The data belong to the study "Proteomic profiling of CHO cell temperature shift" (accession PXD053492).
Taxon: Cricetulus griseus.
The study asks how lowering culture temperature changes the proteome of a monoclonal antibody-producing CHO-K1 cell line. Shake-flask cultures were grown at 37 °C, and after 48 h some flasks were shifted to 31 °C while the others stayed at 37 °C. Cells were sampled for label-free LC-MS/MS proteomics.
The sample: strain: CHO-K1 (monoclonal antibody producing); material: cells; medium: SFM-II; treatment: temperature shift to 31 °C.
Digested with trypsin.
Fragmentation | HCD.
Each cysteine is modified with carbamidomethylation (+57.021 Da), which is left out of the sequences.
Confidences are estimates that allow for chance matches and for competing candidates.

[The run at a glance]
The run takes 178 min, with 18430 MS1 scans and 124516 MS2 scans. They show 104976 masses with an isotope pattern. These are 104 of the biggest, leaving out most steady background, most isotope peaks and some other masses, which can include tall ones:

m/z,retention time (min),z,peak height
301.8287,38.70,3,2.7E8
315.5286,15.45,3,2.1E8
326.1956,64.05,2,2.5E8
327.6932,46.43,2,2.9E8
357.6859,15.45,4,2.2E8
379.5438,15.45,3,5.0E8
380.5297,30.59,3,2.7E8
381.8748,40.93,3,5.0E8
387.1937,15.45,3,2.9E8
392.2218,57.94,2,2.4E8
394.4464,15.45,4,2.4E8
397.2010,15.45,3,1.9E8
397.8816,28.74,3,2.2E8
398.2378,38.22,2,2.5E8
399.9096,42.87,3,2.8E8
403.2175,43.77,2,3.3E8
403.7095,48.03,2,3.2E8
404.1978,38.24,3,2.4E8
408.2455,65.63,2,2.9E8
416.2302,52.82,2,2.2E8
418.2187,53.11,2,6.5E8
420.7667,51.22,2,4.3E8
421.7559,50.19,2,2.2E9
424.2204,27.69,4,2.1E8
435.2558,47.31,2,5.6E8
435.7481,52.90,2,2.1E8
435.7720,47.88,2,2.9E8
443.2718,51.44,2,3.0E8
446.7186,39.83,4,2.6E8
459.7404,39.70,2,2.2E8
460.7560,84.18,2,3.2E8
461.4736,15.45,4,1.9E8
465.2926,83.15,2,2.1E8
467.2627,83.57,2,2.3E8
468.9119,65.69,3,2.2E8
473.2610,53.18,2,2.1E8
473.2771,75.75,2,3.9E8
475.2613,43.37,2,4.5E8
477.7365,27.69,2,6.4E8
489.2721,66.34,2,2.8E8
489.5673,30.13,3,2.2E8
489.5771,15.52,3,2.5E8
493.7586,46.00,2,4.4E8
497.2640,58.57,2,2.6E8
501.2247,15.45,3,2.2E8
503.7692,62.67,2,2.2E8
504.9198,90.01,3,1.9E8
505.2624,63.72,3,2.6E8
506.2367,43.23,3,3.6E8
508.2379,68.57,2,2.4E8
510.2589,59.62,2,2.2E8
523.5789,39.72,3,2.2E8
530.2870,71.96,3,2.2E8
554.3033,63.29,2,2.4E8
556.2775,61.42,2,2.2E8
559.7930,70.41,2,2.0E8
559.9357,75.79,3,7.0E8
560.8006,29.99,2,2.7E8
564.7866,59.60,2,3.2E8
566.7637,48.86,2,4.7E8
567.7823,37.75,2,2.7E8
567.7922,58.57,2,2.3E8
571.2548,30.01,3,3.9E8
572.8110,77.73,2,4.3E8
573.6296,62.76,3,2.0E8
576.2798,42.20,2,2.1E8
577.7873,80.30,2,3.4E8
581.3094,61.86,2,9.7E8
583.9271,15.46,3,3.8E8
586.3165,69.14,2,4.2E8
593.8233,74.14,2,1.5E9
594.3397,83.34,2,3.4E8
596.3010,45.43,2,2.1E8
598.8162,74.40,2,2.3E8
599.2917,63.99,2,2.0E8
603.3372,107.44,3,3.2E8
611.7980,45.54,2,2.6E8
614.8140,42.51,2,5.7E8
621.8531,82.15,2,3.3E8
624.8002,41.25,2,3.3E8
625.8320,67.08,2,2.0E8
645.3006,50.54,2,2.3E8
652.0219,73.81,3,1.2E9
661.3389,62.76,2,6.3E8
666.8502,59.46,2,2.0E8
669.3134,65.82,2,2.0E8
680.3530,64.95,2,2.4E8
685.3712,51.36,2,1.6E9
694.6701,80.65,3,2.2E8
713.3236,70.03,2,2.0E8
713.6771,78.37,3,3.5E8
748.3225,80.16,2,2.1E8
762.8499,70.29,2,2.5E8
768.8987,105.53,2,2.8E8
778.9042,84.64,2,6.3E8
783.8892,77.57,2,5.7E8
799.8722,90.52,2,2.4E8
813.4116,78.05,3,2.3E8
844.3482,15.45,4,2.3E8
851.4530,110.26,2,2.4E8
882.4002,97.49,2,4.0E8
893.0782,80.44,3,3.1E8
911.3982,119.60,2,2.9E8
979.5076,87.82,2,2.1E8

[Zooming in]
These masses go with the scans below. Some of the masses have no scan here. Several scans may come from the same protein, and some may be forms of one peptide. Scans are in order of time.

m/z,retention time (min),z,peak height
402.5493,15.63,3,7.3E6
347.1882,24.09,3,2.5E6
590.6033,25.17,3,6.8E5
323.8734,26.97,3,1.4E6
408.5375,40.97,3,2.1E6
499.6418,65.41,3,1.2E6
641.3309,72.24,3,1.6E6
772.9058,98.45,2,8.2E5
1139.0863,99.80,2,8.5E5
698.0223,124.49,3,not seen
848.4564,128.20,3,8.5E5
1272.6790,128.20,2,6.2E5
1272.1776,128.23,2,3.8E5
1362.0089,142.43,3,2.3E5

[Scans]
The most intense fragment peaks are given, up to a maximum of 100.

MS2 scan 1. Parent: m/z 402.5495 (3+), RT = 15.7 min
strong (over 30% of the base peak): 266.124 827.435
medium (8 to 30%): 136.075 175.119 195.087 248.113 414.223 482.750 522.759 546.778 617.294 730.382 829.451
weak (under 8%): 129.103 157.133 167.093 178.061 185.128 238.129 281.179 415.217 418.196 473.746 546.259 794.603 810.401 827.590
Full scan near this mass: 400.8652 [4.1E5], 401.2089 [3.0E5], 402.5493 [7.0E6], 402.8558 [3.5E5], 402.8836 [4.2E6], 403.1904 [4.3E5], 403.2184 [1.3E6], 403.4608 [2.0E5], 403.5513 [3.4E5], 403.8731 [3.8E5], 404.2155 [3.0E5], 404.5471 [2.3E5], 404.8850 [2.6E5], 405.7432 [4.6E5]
Peak assignments: y1 175.119; y4 546.259; y5 617.294; y6 730.382; y7 827.435; y7++ 414.223; y8++ 482.750; y10++ 546.778; b2 185.128; y7-NH3 810.401; y8-H2O++ 473.746; a2 157.133; int(GH-CO) 167.093; int(GH) 195.087; int(AGH) 266.124
Possible identities:
- IAGHPLAQNER, very high
Protein: Sorting nexin-12 isoform X1 (Snx12, A0A9J7GIA3)

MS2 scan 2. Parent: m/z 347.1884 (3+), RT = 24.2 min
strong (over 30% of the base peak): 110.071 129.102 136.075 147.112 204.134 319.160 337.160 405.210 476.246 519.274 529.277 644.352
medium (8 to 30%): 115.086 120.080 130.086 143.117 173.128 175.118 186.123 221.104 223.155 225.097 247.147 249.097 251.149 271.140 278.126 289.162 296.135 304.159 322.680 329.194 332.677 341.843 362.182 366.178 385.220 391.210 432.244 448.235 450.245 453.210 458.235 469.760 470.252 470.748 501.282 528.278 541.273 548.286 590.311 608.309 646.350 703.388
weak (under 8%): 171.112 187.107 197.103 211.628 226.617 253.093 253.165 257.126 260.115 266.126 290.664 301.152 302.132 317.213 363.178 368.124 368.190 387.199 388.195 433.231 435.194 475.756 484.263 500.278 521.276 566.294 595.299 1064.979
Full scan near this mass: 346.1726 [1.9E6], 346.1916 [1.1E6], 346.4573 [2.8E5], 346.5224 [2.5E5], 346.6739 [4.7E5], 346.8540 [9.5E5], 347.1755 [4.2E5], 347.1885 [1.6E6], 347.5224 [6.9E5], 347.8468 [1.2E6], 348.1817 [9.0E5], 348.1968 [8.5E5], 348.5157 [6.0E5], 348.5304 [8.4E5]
Peak assignments: y1 147.112; y2 204.134; y3 319.160; y4 432.244; y5 519.274; y6 590.311; y7 703.388; b3 337.160; b4 450.245; b5 521.276; b6 608.309; y1-H2O 129.102; y1-NH3 130.086; y2-H2O 186.123; y2-NH3 187.107; y3-H2O 301.152; y3-NH3 302.132; y9-H2O++ 475.756; y9-NH3++ 476.246; immonium H 110.071
Possible identities:
- AQHIASIDGK, very high
Protein: Mitochondrial carrier homolog 2 (Mtch2, A0A8C2N3N0)

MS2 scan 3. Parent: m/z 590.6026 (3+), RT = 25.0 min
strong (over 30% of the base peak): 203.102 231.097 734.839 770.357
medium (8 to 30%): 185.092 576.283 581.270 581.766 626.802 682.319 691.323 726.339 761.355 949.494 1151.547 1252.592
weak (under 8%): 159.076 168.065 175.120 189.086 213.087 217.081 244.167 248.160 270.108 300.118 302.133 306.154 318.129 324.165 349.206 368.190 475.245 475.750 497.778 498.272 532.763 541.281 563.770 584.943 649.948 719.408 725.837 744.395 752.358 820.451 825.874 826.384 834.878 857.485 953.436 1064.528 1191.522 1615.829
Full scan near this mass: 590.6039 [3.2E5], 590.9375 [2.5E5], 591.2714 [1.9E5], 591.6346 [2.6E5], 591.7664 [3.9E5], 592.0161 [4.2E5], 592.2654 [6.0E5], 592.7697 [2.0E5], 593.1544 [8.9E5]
Peak assignments: y2 248.160; y3 349.206; y6 719.408; y7 820.451; y8 949.494; y8++ 475.245; y9 1064.528; y9++ 532.763; y10 1151.547; y10++ 576.283; y11 1252.592; y11++ 626.802; y12++ 691.323; y13++ 734.839; y14++ 770.357; y15++ 834.878; b2 231.097; b3 302.133; y12-H2O++ 682.319; y13-H2O++ 725.837; y14-H2O++ 761.355; y15-H2O++ 825.874; b2-H2O 213.087; a2 203.102; int(AS) 159.076; int(TS) 189.086; int(SE) 217.081; int(SET-H2O) 300.118; int(SET) 318.129; y8++ 13C 475.750; y13-H2O++ 13C 726.339
Possible identities:
- TEASETSDETVRDTTK, very high
Protein: Zinc finger CCCH domain-containing protein 11A isoform X4 (Zc3h11a, A0A9J7GXN8)

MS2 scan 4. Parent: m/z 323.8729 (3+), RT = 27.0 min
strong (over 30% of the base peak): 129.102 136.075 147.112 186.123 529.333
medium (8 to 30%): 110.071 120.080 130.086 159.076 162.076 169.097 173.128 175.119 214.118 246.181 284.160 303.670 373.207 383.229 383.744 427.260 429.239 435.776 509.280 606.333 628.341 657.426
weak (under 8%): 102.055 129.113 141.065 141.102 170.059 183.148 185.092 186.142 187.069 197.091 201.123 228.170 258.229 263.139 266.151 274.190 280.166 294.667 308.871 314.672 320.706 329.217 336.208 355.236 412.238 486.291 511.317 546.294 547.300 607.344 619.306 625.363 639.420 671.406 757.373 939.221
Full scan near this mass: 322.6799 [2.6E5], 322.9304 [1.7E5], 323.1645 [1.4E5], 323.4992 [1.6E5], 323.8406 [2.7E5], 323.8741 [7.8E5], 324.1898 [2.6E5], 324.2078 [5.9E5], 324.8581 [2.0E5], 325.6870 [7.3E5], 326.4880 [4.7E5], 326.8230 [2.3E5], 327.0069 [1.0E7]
Peak assignments: y1 147.112; y2 246.181; y3++ 173.128; y5 529.333; y6 657.426; y6++ 329.217; y8++ 435.776; b2 214.118; b6 625.363; y1-H2O 129.102; y1-NH3 130.086; y2-H2O 228.170; y5-H2O 511.317; y6-H2O 639.420; y6-NH3++ 320.706; y8-NH3++ 427.260; b2-NH3 197.091; a2 186.123; int(PSV-H2O) 266.151; int(PSV) 284.160; int(PSVV) 383.229
Possible identities:
- VNVKPSVVK, very high
Protein: Zinc finger CCCH domain-containing protein 11A isoform X4 (Zc3h11a, A0A9J7GXN8)

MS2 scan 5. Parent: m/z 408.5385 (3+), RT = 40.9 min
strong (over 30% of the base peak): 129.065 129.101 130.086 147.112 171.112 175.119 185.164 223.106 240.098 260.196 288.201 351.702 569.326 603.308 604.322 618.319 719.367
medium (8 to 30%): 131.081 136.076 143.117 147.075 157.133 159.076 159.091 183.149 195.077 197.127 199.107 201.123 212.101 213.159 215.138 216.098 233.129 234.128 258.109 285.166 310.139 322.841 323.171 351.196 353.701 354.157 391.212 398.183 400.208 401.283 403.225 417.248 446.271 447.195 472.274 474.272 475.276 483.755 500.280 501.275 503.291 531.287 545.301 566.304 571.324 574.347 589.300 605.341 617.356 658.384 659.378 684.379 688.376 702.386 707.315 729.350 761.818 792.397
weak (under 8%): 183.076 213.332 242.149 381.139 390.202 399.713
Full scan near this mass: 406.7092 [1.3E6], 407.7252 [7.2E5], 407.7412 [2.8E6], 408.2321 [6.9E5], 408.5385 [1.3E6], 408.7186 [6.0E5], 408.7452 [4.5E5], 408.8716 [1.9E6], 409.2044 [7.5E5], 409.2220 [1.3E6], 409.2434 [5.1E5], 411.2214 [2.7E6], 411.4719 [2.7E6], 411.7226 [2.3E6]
Peak assignments: y1 147.112; y2 260.196; y4 472.274; y5 569.326; y5++ 285.166; y6++ 353.701; y8++ 483.755; b2 258.109; y1-H2O 129.101; y1-NH3 130.086; y6-H2O 688.376; b2-H2O 240.098; int(PPD) 310.139; int(PYH) 398.183; int(HPPD) 447.195; int(PYHPPD) 707.315; immonium Y 136.076
Possible identities:
- EQPYHPPDIK, very high
Protein: Eukaryotic translation initiation factor 2D (I79_007610, G3HAZ8)

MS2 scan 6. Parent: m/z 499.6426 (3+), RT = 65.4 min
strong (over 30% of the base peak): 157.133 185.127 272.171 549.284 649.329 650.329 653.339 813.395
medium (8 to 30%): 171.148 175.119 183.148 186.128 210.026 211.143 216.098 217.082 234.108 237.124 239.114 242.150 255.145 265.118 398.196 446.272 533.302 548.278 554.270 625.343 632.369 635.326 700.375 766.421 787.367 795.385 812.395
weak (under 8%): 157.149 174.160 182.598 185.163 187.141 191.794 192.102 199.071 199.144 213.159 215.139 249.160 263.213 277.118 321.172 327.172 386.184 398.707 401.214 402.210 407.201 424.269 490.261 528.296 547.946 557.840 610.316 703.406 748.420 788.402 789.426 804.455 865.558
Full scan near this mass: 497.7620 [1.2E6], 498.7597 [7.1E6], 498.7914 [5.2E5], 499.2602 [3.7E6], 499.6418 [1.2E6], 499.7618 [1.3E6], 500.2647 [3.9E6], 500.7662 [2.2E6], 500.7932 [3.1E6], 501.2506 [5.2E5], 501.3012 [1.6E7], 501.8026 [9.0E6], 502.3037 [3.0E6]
Peak assignments: y1 175.119; y4 446.272; y5 533.302; y6 632.369; y7 703.406; y8 804.455; b2 199.144; b9 865.558; b9-H2O++ 424.269; a2 171.148
Possible identities:
- VVGKPVLTAVSGITR, high
Protein: Zinc finger CCCH domain-containing protein 11A isoform X4 (Zc3h11a, A0A9J7GXN8)
Looks chimeric with: ALYTFEPR/2 at m/z 498.76, with b2 185.127; y2 272.171; y3 401.214; y4 548.278; y5 649.329; y6 812.395

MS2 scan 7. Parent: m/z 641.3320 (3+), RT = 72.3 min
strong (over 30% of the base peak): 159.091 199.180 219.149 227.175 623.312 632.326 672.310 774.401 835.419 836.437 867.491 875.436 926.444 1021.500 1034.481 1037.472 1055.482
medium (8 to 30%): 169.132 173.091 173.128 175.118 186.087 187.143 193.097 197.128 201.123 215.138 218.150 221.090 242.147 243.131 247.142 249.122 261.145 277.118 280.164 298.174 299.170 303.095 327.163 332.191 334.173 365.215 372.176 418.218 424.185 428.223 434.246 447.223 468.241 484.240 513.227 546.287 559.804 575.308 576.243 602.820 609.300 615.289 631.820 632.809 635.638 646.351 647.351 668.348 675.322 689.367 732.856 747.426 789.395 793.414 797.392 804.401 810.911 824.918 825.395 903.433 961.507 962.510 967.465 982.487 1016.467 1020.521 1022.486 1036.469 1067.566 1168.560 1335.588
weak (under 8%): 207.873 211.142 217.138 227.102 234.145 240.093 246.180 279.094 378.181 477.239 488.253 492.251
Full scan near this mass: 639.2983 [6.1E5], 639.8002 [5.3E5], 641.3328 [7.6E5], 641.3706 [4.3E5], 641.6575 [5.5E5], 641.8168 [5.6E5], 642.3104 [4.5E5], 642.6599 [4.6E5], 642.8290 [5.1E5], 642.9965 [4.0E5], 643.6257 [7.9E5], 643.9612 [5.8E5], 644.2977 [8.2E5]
Peak assignments: y2 246.180; y3++ 173.128; y7 836.437; y10++ 602.820; y11++ 668.348; y12++ 732.856; y13++ 789.395; y14++ 824.918; y15++ 875.436; b2 173.091; b4-H2O 327.163; b8-H2O 797.392; prec-NH3+++ 635.638
Possible identities:
- TATALEMPDRENTFVVK, high
Protein: SH2B adapter protein 1 (H671_3g10124, A0A061I7F2)

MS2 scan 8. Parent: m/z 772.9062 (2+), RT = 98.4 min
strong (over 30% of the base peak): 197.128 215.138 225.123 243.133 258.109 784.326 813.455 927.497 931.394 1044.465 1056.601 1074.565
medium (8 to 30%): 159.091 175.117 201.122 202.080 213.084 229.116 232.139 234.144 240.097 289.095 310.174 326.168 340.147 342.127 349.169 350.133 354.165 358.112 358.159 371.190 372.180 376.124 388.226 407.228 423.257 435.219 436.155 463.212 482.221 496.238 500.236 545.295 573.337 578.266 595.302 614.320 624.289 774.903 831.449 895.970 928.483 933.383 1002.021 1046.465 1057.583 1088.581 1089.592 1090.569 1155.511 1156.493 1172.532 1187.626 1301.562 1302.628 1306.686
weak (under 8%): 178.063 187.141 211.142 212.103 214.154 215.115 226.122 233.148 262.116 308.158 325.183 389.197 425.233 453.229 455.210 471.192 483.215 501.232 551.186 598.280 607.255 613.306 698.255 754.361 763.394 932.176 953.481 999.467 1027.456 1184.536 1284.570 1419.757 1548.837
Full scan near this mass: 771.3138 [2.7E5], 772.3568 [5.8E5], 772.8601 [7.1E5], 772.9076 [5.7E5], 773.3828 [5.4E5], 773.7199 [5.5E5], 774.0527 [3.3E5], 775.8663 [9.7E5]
Peak assignments: y1 175.117; y2 232.139; y4 388.226; y8 813.455; y8++ 407.228; y9 927.497; y10 1074.565; b2 243.133; b3 358.159; y2-NH3 215.115; b2-H2O 225.123; b3-H2O 340.147; b4-H2O 453.229; a2 215.138
Possible identities:
- EIDIFNPQTVGVGR, very high
Protein: Sorting nexin-12 isoform X1 (Snx12, A0A9J7GIA3)

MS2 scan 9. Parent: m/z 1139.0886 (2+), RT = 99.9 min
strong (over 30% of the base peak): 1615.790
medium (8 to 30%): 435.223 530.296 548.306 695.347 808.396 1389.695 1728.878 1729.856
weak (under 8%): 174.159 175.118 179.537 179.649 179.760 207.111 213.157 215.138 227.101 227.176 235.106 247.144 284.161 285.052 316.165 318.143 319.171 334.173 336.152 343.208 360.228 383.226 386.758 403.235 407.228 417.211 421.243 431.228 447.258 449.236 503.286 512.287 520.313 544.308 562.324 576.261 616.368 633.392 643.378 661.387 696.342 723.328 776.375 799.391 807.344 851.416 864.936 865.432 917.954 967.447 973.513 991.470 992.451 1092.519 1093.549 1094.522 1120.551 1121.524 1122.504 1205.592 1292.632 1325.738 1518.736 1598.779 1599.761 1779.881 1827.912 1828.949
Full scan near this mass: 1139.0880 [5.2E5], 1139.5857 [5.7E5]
Peak assignments: y1 175.118; y3 319.171; y5 576.261; y7 776.375; y9 991.470; y10 1092.519; y11 1205.592; y12 1292.632; y13 1389.695; y13++ 695.347; y14 1518.736; y15 1615.790; y15++ 808.396; y16 1728.878; y16++ 864.936; y17 1827.912; b2 215.138; b4 449.236; b5 548.306; b6 661.387; b17 1828.949; y15-NH3 1598.779; y15-H2O++ 799.391; b3-H2O 284.161; b4-H2O 431.228; b5-H2O 530.296; b6-H2O 643.378; a4 421.243; a5 520.313; a6 633.392; int(SF-CO) 207.111; int(VI) 213.157; int(PE) 227.101; int(SF) 235.106; int(FV) 247.144; int(SFV-H2O) 316.165; int(TSF-H2O) 318.143; int(SFV) 334.173; int(TSF) 336.152; int(FVI) 360.228; int(TSFV) 435.223; int(SFVI) 447.258; y16++ 13C 865.432
Possible identities:
- ITSFVIPEPSLTSQTVQEGSR with an M+1 precursor, very high
Protein: Eukaryotic translation initiation factor 2D (I79_007610, G3HAZ8)

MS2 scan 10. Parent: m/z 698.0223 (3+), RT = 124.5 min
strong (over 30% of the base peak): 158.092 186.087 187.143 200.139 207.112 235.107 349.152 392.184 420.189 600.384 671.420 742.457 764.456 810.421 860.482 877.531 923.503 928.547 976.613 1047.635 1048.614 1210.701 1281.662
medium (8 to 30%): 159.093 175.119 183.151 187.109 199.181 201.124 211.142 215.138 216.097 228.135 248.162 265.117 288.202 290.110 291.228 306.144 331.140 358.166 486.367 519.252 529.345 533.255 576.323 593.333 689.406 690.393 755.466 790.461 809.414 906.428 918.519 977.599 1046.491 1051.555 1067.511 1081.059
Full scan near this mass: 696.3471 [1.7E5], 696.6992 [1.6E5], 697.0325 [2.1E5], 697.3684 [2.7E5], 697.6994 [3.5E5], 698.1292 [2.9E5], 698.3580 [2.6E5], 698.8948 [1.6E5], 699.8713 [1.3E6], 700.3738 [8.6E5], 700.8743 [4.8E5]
Peak assignments: y1 175.119; y2 288.202; y4 529.345; y5 600.384; y6 671.420; y7 742.457; y9 928.547; b2 228.135; b8 906.428; y1-NH3 158.092; a2 200.139
Possible identities:
- NLETYGLDPCSVAAALQLR with an M+1 precursor, very high
Protein: Eukaryotic translation initiation factor 2D (I79_007610, G3HAZ8)

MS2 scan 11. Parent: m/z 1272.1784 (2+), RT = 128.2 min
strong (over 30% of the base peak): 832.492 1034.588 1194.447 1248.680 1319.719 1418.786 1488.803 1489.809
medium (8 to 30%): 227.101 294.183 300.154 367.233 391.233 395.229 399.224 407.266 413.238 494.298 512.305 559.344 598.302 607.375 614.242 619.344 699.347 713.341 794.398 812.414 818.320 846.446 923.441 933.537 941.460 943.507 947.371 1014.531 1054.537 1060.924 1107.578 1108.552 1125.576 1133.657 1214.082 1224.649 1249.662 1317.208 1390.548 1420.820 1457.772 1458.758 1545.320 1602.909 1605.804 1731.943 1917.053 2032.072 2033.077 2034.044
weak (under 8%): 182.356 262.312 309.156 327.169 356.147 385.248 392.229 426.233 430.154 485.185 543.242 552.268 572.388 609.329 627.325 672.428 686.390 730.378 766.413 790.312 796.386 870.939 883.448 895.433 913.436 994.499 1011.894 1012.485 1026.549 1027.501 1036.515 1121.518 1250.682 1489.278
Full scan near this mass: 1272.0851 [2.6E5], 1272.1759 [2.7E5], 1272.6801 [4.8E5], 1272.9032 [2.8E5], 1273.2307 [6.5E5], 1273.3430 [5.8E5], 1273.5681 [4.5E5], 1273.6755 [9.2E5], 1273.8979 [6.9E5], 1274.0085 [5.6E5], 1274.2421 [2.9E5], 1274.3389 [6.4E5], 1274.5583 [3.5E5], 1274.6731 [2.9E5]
Peak assignments: y2 294.183; y3 407.266; y5 607.375; y7 832.492; y8 933.537; y9 1034.588; y10 1133.657; y11 1248.680; y12 1319.719; y13 1418.786; y14 1489.809; y15 1602.909; y16 1731.943; y18 1917.053; y19 2032.072; b3 300.154; b4 413.238; b5 512.305; b6 627.325; b8 812.414; b9 941.460; b10 1054.537; b11 1125.576; b12 1224.649; b4-H2O 395.229; b5-H2O 494.298; b6-H2O 609.329; b8-H2O 794.398; b9-H2O 923.441; b10-H2O 1036.515; b11-H2O 1107.578; b11-NH3 1108.552; a10 1026.549; int(VTTP) 399.224; int(PQTV) 426.233; int(DGQE) 430.154; int(PQTVLF) 686.390; y19 13C 2033.077
Possible identities:
- ELGLVDGQELAVADVTTPQTVLFK, very high
Protein: NEDD8-activating enzyme E1 catalytic subunit (Uba3, A0A8C2MVW7)

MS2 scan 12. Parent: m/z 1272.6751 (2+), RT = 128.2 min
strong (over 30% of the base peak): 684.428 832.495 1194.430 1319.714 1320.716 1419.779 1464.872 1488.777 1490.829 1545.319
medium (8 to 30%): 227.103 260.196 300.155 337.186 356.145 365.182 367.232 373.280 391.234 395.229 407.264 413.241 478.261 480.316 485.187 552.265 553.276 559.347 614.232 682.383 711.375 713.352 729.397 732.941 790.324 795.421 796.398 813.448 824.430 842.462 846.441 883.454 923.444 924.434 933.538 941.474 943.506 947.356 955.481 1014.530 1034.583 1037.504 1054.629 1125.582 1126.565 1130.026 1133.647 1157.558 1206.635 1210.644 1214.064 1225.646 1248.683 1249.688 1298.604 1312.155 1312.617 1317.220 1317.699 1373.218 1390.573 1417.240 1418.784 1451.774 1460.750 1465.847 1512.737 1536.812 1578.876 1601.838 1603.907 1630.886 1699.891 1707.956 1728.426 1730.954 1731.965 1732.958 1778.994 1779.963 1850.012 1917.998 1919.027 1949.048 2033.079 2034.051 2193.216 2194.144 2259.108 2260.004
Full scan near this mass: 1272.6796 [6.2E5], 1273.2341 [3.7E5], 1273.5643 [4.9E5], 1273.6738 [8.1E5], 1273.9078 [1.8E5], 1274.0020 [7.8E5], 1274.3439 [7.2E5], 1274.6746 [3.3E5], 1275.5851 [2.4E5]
Peak assignments: y3 407.264; y7 832.495; y8 933.538; y9 1034.583; y10 1133.647; y11 1248.683; y12 1319.714; y13 1418.784; y16 1731.965; b3 300.155; b4 413.241; b11 1125.582; b4-H2O 395.229; b9-H2O 923.444; b9-NH3 924.434; b10-NH3 1037.504; b12-H2O 1206.635; y11 13C 1249.688; y12 13C 1320.716; y13 13C 1419.779; y16 13C 1732.958
Possible identities:
- ELGLVDGQELAVADVTTPQTVLFK with an M+1 precursor, very low
Protein: NEDD8-activating enzyme E1 catalytic subunit (Uba3, A0A8C2MVW7), if the peptide is right

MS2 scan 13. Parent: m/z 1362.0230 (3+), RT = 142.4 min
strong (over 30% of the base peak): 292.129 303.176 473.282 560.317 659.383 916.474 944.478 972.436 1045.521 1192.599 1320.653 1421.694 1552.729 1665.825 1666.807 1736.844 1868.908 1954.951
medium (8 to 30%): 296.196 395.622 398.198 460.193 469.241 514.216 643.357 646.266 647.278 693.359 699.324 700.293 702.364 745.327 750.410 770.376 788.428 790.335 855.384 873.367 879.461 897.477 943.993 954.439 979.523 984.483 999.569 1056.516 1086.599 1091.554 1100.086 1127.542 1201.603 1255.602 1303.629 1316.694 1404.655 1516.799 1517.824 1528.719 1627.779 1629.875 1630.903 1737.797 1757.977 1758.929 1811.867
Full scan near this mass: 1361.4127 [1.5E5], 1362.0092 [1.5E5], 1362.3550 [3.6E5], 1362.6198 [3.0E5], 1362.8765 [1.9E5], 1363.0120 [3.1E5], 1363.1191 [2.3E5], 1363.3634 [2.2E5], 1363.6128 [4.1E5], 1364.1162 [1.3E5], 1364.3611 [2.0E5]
Peak assignments: y2 303.176; y4 473.282; y5 560.317; y6 659.383; y7 788.428; y8 916.474; y9 1045.521; y10 1192.599; y11 1320.653; y12 1421.694; y13 1552.729; y14 1665.825; y15 1736.844; y17 1954.951; b9 999.569; b10 1086.599; b12 1316.694; b13++ 702.364; b14 1516.799; b15 1629.875; b16 1757.977; b17++ 943.993; b18++ 979.523; y11-NH3 1303.629; y12-NH3 1404.655; b3-H2O 296.196; b13-H2O++ 693.359; b14-NH3++ 750.410; b21-H2O++ 1100.086; b23-NH3++ 1201.603
Possible identities:
- ISLISDKLESTESILQEATASMALMTQFEQEVSGLQR, high
Protein: IKBKB interacting protein (Ikbip, G3I2N0)

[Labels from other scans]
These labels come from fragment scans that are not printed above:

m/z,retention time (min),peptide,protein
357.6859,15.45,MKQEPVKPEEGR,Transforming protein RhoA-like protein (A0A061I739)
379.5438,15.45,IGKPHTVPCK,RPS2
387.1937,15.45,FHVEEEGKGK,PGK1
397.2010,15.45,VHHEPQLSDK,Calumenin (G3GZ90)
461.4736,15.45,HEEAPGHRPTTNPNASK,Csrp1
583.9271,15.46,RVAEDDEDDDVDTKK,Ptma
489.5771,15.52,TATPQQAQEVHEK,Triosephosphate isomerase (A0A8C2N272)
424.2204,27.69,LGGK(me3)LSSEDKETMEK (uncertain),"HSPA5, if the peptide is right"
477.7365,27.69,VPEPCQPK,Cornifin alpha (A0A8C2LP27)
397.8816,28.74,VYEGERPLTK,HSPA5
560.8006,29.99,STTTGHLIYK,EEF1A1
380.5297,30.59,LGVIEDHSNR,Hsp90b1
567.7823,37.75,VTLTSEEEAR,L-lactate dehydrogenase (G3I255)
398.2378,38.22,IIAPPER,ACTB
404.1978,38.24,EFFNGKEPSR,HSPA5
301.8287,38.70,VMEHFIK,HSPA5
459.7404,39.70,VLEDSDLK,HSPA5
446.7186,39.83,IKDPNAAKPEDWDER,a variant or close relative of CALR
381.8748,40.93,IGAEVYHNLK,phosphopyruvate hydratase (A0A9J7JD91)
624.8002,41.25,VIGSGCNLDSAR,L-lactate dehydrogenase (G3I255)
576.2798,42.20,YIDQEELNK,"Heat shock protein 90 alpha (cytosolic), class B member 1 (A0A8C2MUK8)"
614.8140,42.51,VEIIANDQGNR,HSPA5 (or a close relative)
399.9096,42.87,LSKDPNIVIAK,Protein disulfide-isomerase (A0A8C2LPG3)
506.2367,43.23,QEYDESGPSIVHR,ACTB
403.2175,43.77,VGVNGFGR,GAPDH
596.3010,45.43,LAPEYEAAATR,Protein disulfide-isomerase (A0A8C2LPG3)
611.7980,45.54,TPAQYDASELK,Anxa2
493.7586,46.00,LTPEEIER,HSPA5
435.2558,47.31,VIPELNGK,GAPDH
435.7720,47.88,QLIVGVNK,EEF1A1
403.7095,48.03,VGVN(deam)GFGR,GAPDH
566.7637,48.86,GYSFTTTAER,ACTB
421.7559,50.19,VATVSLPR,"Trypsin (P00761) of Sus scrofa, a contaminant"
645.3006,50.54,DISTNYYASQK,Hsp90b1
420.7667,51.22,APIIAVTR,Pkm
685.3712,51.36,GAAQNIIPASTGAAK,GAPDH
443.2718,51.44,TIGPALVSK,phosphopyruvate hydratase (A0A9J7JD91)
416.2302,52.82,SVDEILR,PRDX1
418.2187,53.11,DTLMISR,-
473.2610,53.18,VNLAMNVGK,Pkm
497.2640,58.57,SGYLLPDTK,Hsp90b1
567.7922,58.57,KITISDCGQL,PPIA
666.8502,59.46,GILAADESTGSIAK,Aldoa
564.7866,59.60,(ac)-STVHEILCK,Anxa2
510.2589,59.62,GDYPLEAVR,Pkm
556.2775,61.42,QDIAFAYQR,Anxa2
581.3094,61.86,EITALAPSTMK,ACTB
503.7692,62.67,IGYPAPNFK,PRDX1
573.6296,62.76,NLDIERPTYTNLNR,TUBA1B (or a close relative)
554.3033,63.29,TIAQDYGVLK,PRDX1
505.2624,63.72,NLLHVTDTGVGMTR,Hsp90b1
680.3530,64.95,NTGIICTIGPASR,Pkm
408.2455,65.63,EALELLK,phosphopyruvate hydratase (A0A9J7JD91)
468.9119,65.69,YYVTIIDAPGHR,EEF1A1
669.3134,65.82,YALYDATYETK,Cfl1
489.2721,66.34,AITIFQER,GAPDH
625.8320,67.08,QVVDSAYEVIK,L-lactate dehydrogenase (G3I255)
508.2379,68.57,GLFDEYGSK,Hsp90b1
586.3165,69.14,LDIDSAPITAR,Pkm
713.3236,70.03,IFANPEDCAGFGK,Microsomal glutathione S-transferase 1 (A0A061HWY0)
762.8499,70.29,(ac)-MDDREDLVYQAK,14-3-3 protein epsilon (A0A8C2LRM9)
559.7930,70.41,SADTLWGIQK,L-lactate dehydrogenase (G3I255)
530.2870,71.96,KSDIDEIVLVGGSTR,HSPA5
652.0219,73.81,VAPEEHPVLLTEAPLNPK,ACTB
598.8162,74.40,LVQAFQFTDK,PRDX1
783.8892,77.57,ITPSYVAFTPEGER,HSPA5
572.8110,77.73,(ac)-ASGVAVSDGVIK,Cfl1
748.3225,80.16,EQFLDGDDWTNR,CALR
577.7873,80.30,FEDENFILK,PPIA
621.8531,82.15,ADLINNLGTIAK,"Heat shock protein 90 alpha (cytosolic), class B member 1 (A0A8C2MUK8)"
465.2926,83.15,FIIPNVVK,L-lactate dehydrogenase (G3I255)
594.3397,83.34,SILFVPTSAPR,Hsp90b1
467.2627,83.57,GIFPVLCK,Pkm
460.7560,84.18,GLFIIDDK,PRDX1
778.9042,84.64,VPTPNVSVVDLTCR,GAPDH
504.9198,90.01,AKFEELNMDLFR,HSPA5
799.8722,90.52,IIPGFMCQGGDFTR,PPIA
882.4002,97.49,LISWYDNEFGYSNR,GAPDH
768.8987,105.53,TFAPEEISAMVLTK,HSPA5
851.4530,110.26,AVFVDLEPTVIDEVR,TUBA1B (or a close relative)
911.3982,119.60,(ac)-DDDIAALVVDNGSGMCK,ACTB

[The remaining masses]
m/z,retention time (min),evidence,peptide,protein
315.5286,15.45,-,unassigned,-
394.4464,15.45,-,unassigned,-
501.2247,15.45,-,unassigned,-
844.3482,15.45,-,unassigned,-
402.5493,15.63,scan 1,IAGHPLAQNER,Snx12
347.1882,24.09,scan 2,AQHIASIDGK,Mtch2
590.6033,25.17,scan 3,TEASETSDETVRDTTK,Zc3h11a
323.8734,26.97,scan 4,VNVKPSVVK,Zc3h11a
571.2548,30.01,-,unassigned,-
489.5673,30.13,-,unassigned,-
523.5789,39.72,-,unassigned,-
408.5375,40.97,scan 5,EQPYHPPDIK,Eukaryotic translation initiation factor 2D (G3HAZ8)
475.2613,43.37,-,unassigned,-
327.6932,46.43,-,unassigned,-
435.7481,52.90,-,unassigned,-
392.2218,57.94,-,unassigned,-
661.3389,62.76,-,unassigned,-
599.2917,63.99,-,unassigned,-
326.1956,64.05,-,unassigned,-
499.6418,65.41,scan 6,VVGKPVLTAVSGITR,Zc3h11a
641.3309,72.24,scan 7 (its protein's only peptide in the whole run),TATALEMPDRENTFVVK,SH2B adapter protein 1 (A0A061I7F2) (rests on one peptide)
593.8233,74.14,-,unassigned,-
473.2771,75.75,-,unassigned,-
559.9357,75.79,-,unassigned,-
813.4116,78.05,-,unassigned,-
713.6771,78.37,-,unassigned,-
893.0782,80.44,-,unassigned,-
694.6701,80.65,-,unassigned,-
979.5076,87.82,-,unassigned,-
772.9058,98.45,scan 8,EIDIFNPQTVGVGR,Snx12
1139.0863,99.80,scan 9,ITSFVIPEPSLTSQTVQEGSR with an M+1 precursor,Eukaryotic translation initiation factor 2D (G3HAZ8)
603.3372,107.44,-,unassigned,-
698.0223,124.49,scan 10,NLETYGLDPCSVAAALQLR with an M+1 precursor,Eukaryotic translation initiation factor 2D (G3HAZ8)
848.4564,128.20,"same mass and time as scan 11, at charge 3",ELGLVDGQELAVADVTTPQTVLFK,Uba3
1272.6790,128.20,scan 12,ELGLVDGQELAVADVTTPQTVLFK with an M+1 precursor (only a guess),"Uba3, if the peptide is right"
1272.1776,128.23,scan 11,ELGLVDGQELAVADVTTPQTVLFK,Uba3
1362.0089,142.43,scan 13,ISLISDKLESTESILQEATASMALMTQFEQEVSGLQR,Ikbip

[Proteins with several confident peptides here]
- Scans 1 and 8: 2 peptides of Sorting nexin-12 isoform X1 (Snx12, A0A9J7GIA3). These scans cover residues 31-44 and 130-140 of its 196 residues.
- Scans 3, 4 and 6: 3 peptides of Zinc finger CCCH domain-containing protein 11A isoform X4 (Zc3h11a, A0A9J7GXN8). These scans cover residues 515-530, 573-587 and 632-640 of its 791 residues.
- Scans 5, 9 and 10: 3 peptides of Eukaryotic translation initiation factor 2D (I79_007610, G3HAZ8). These scans cover residues 359-389 and 516-534 of its 590 residues.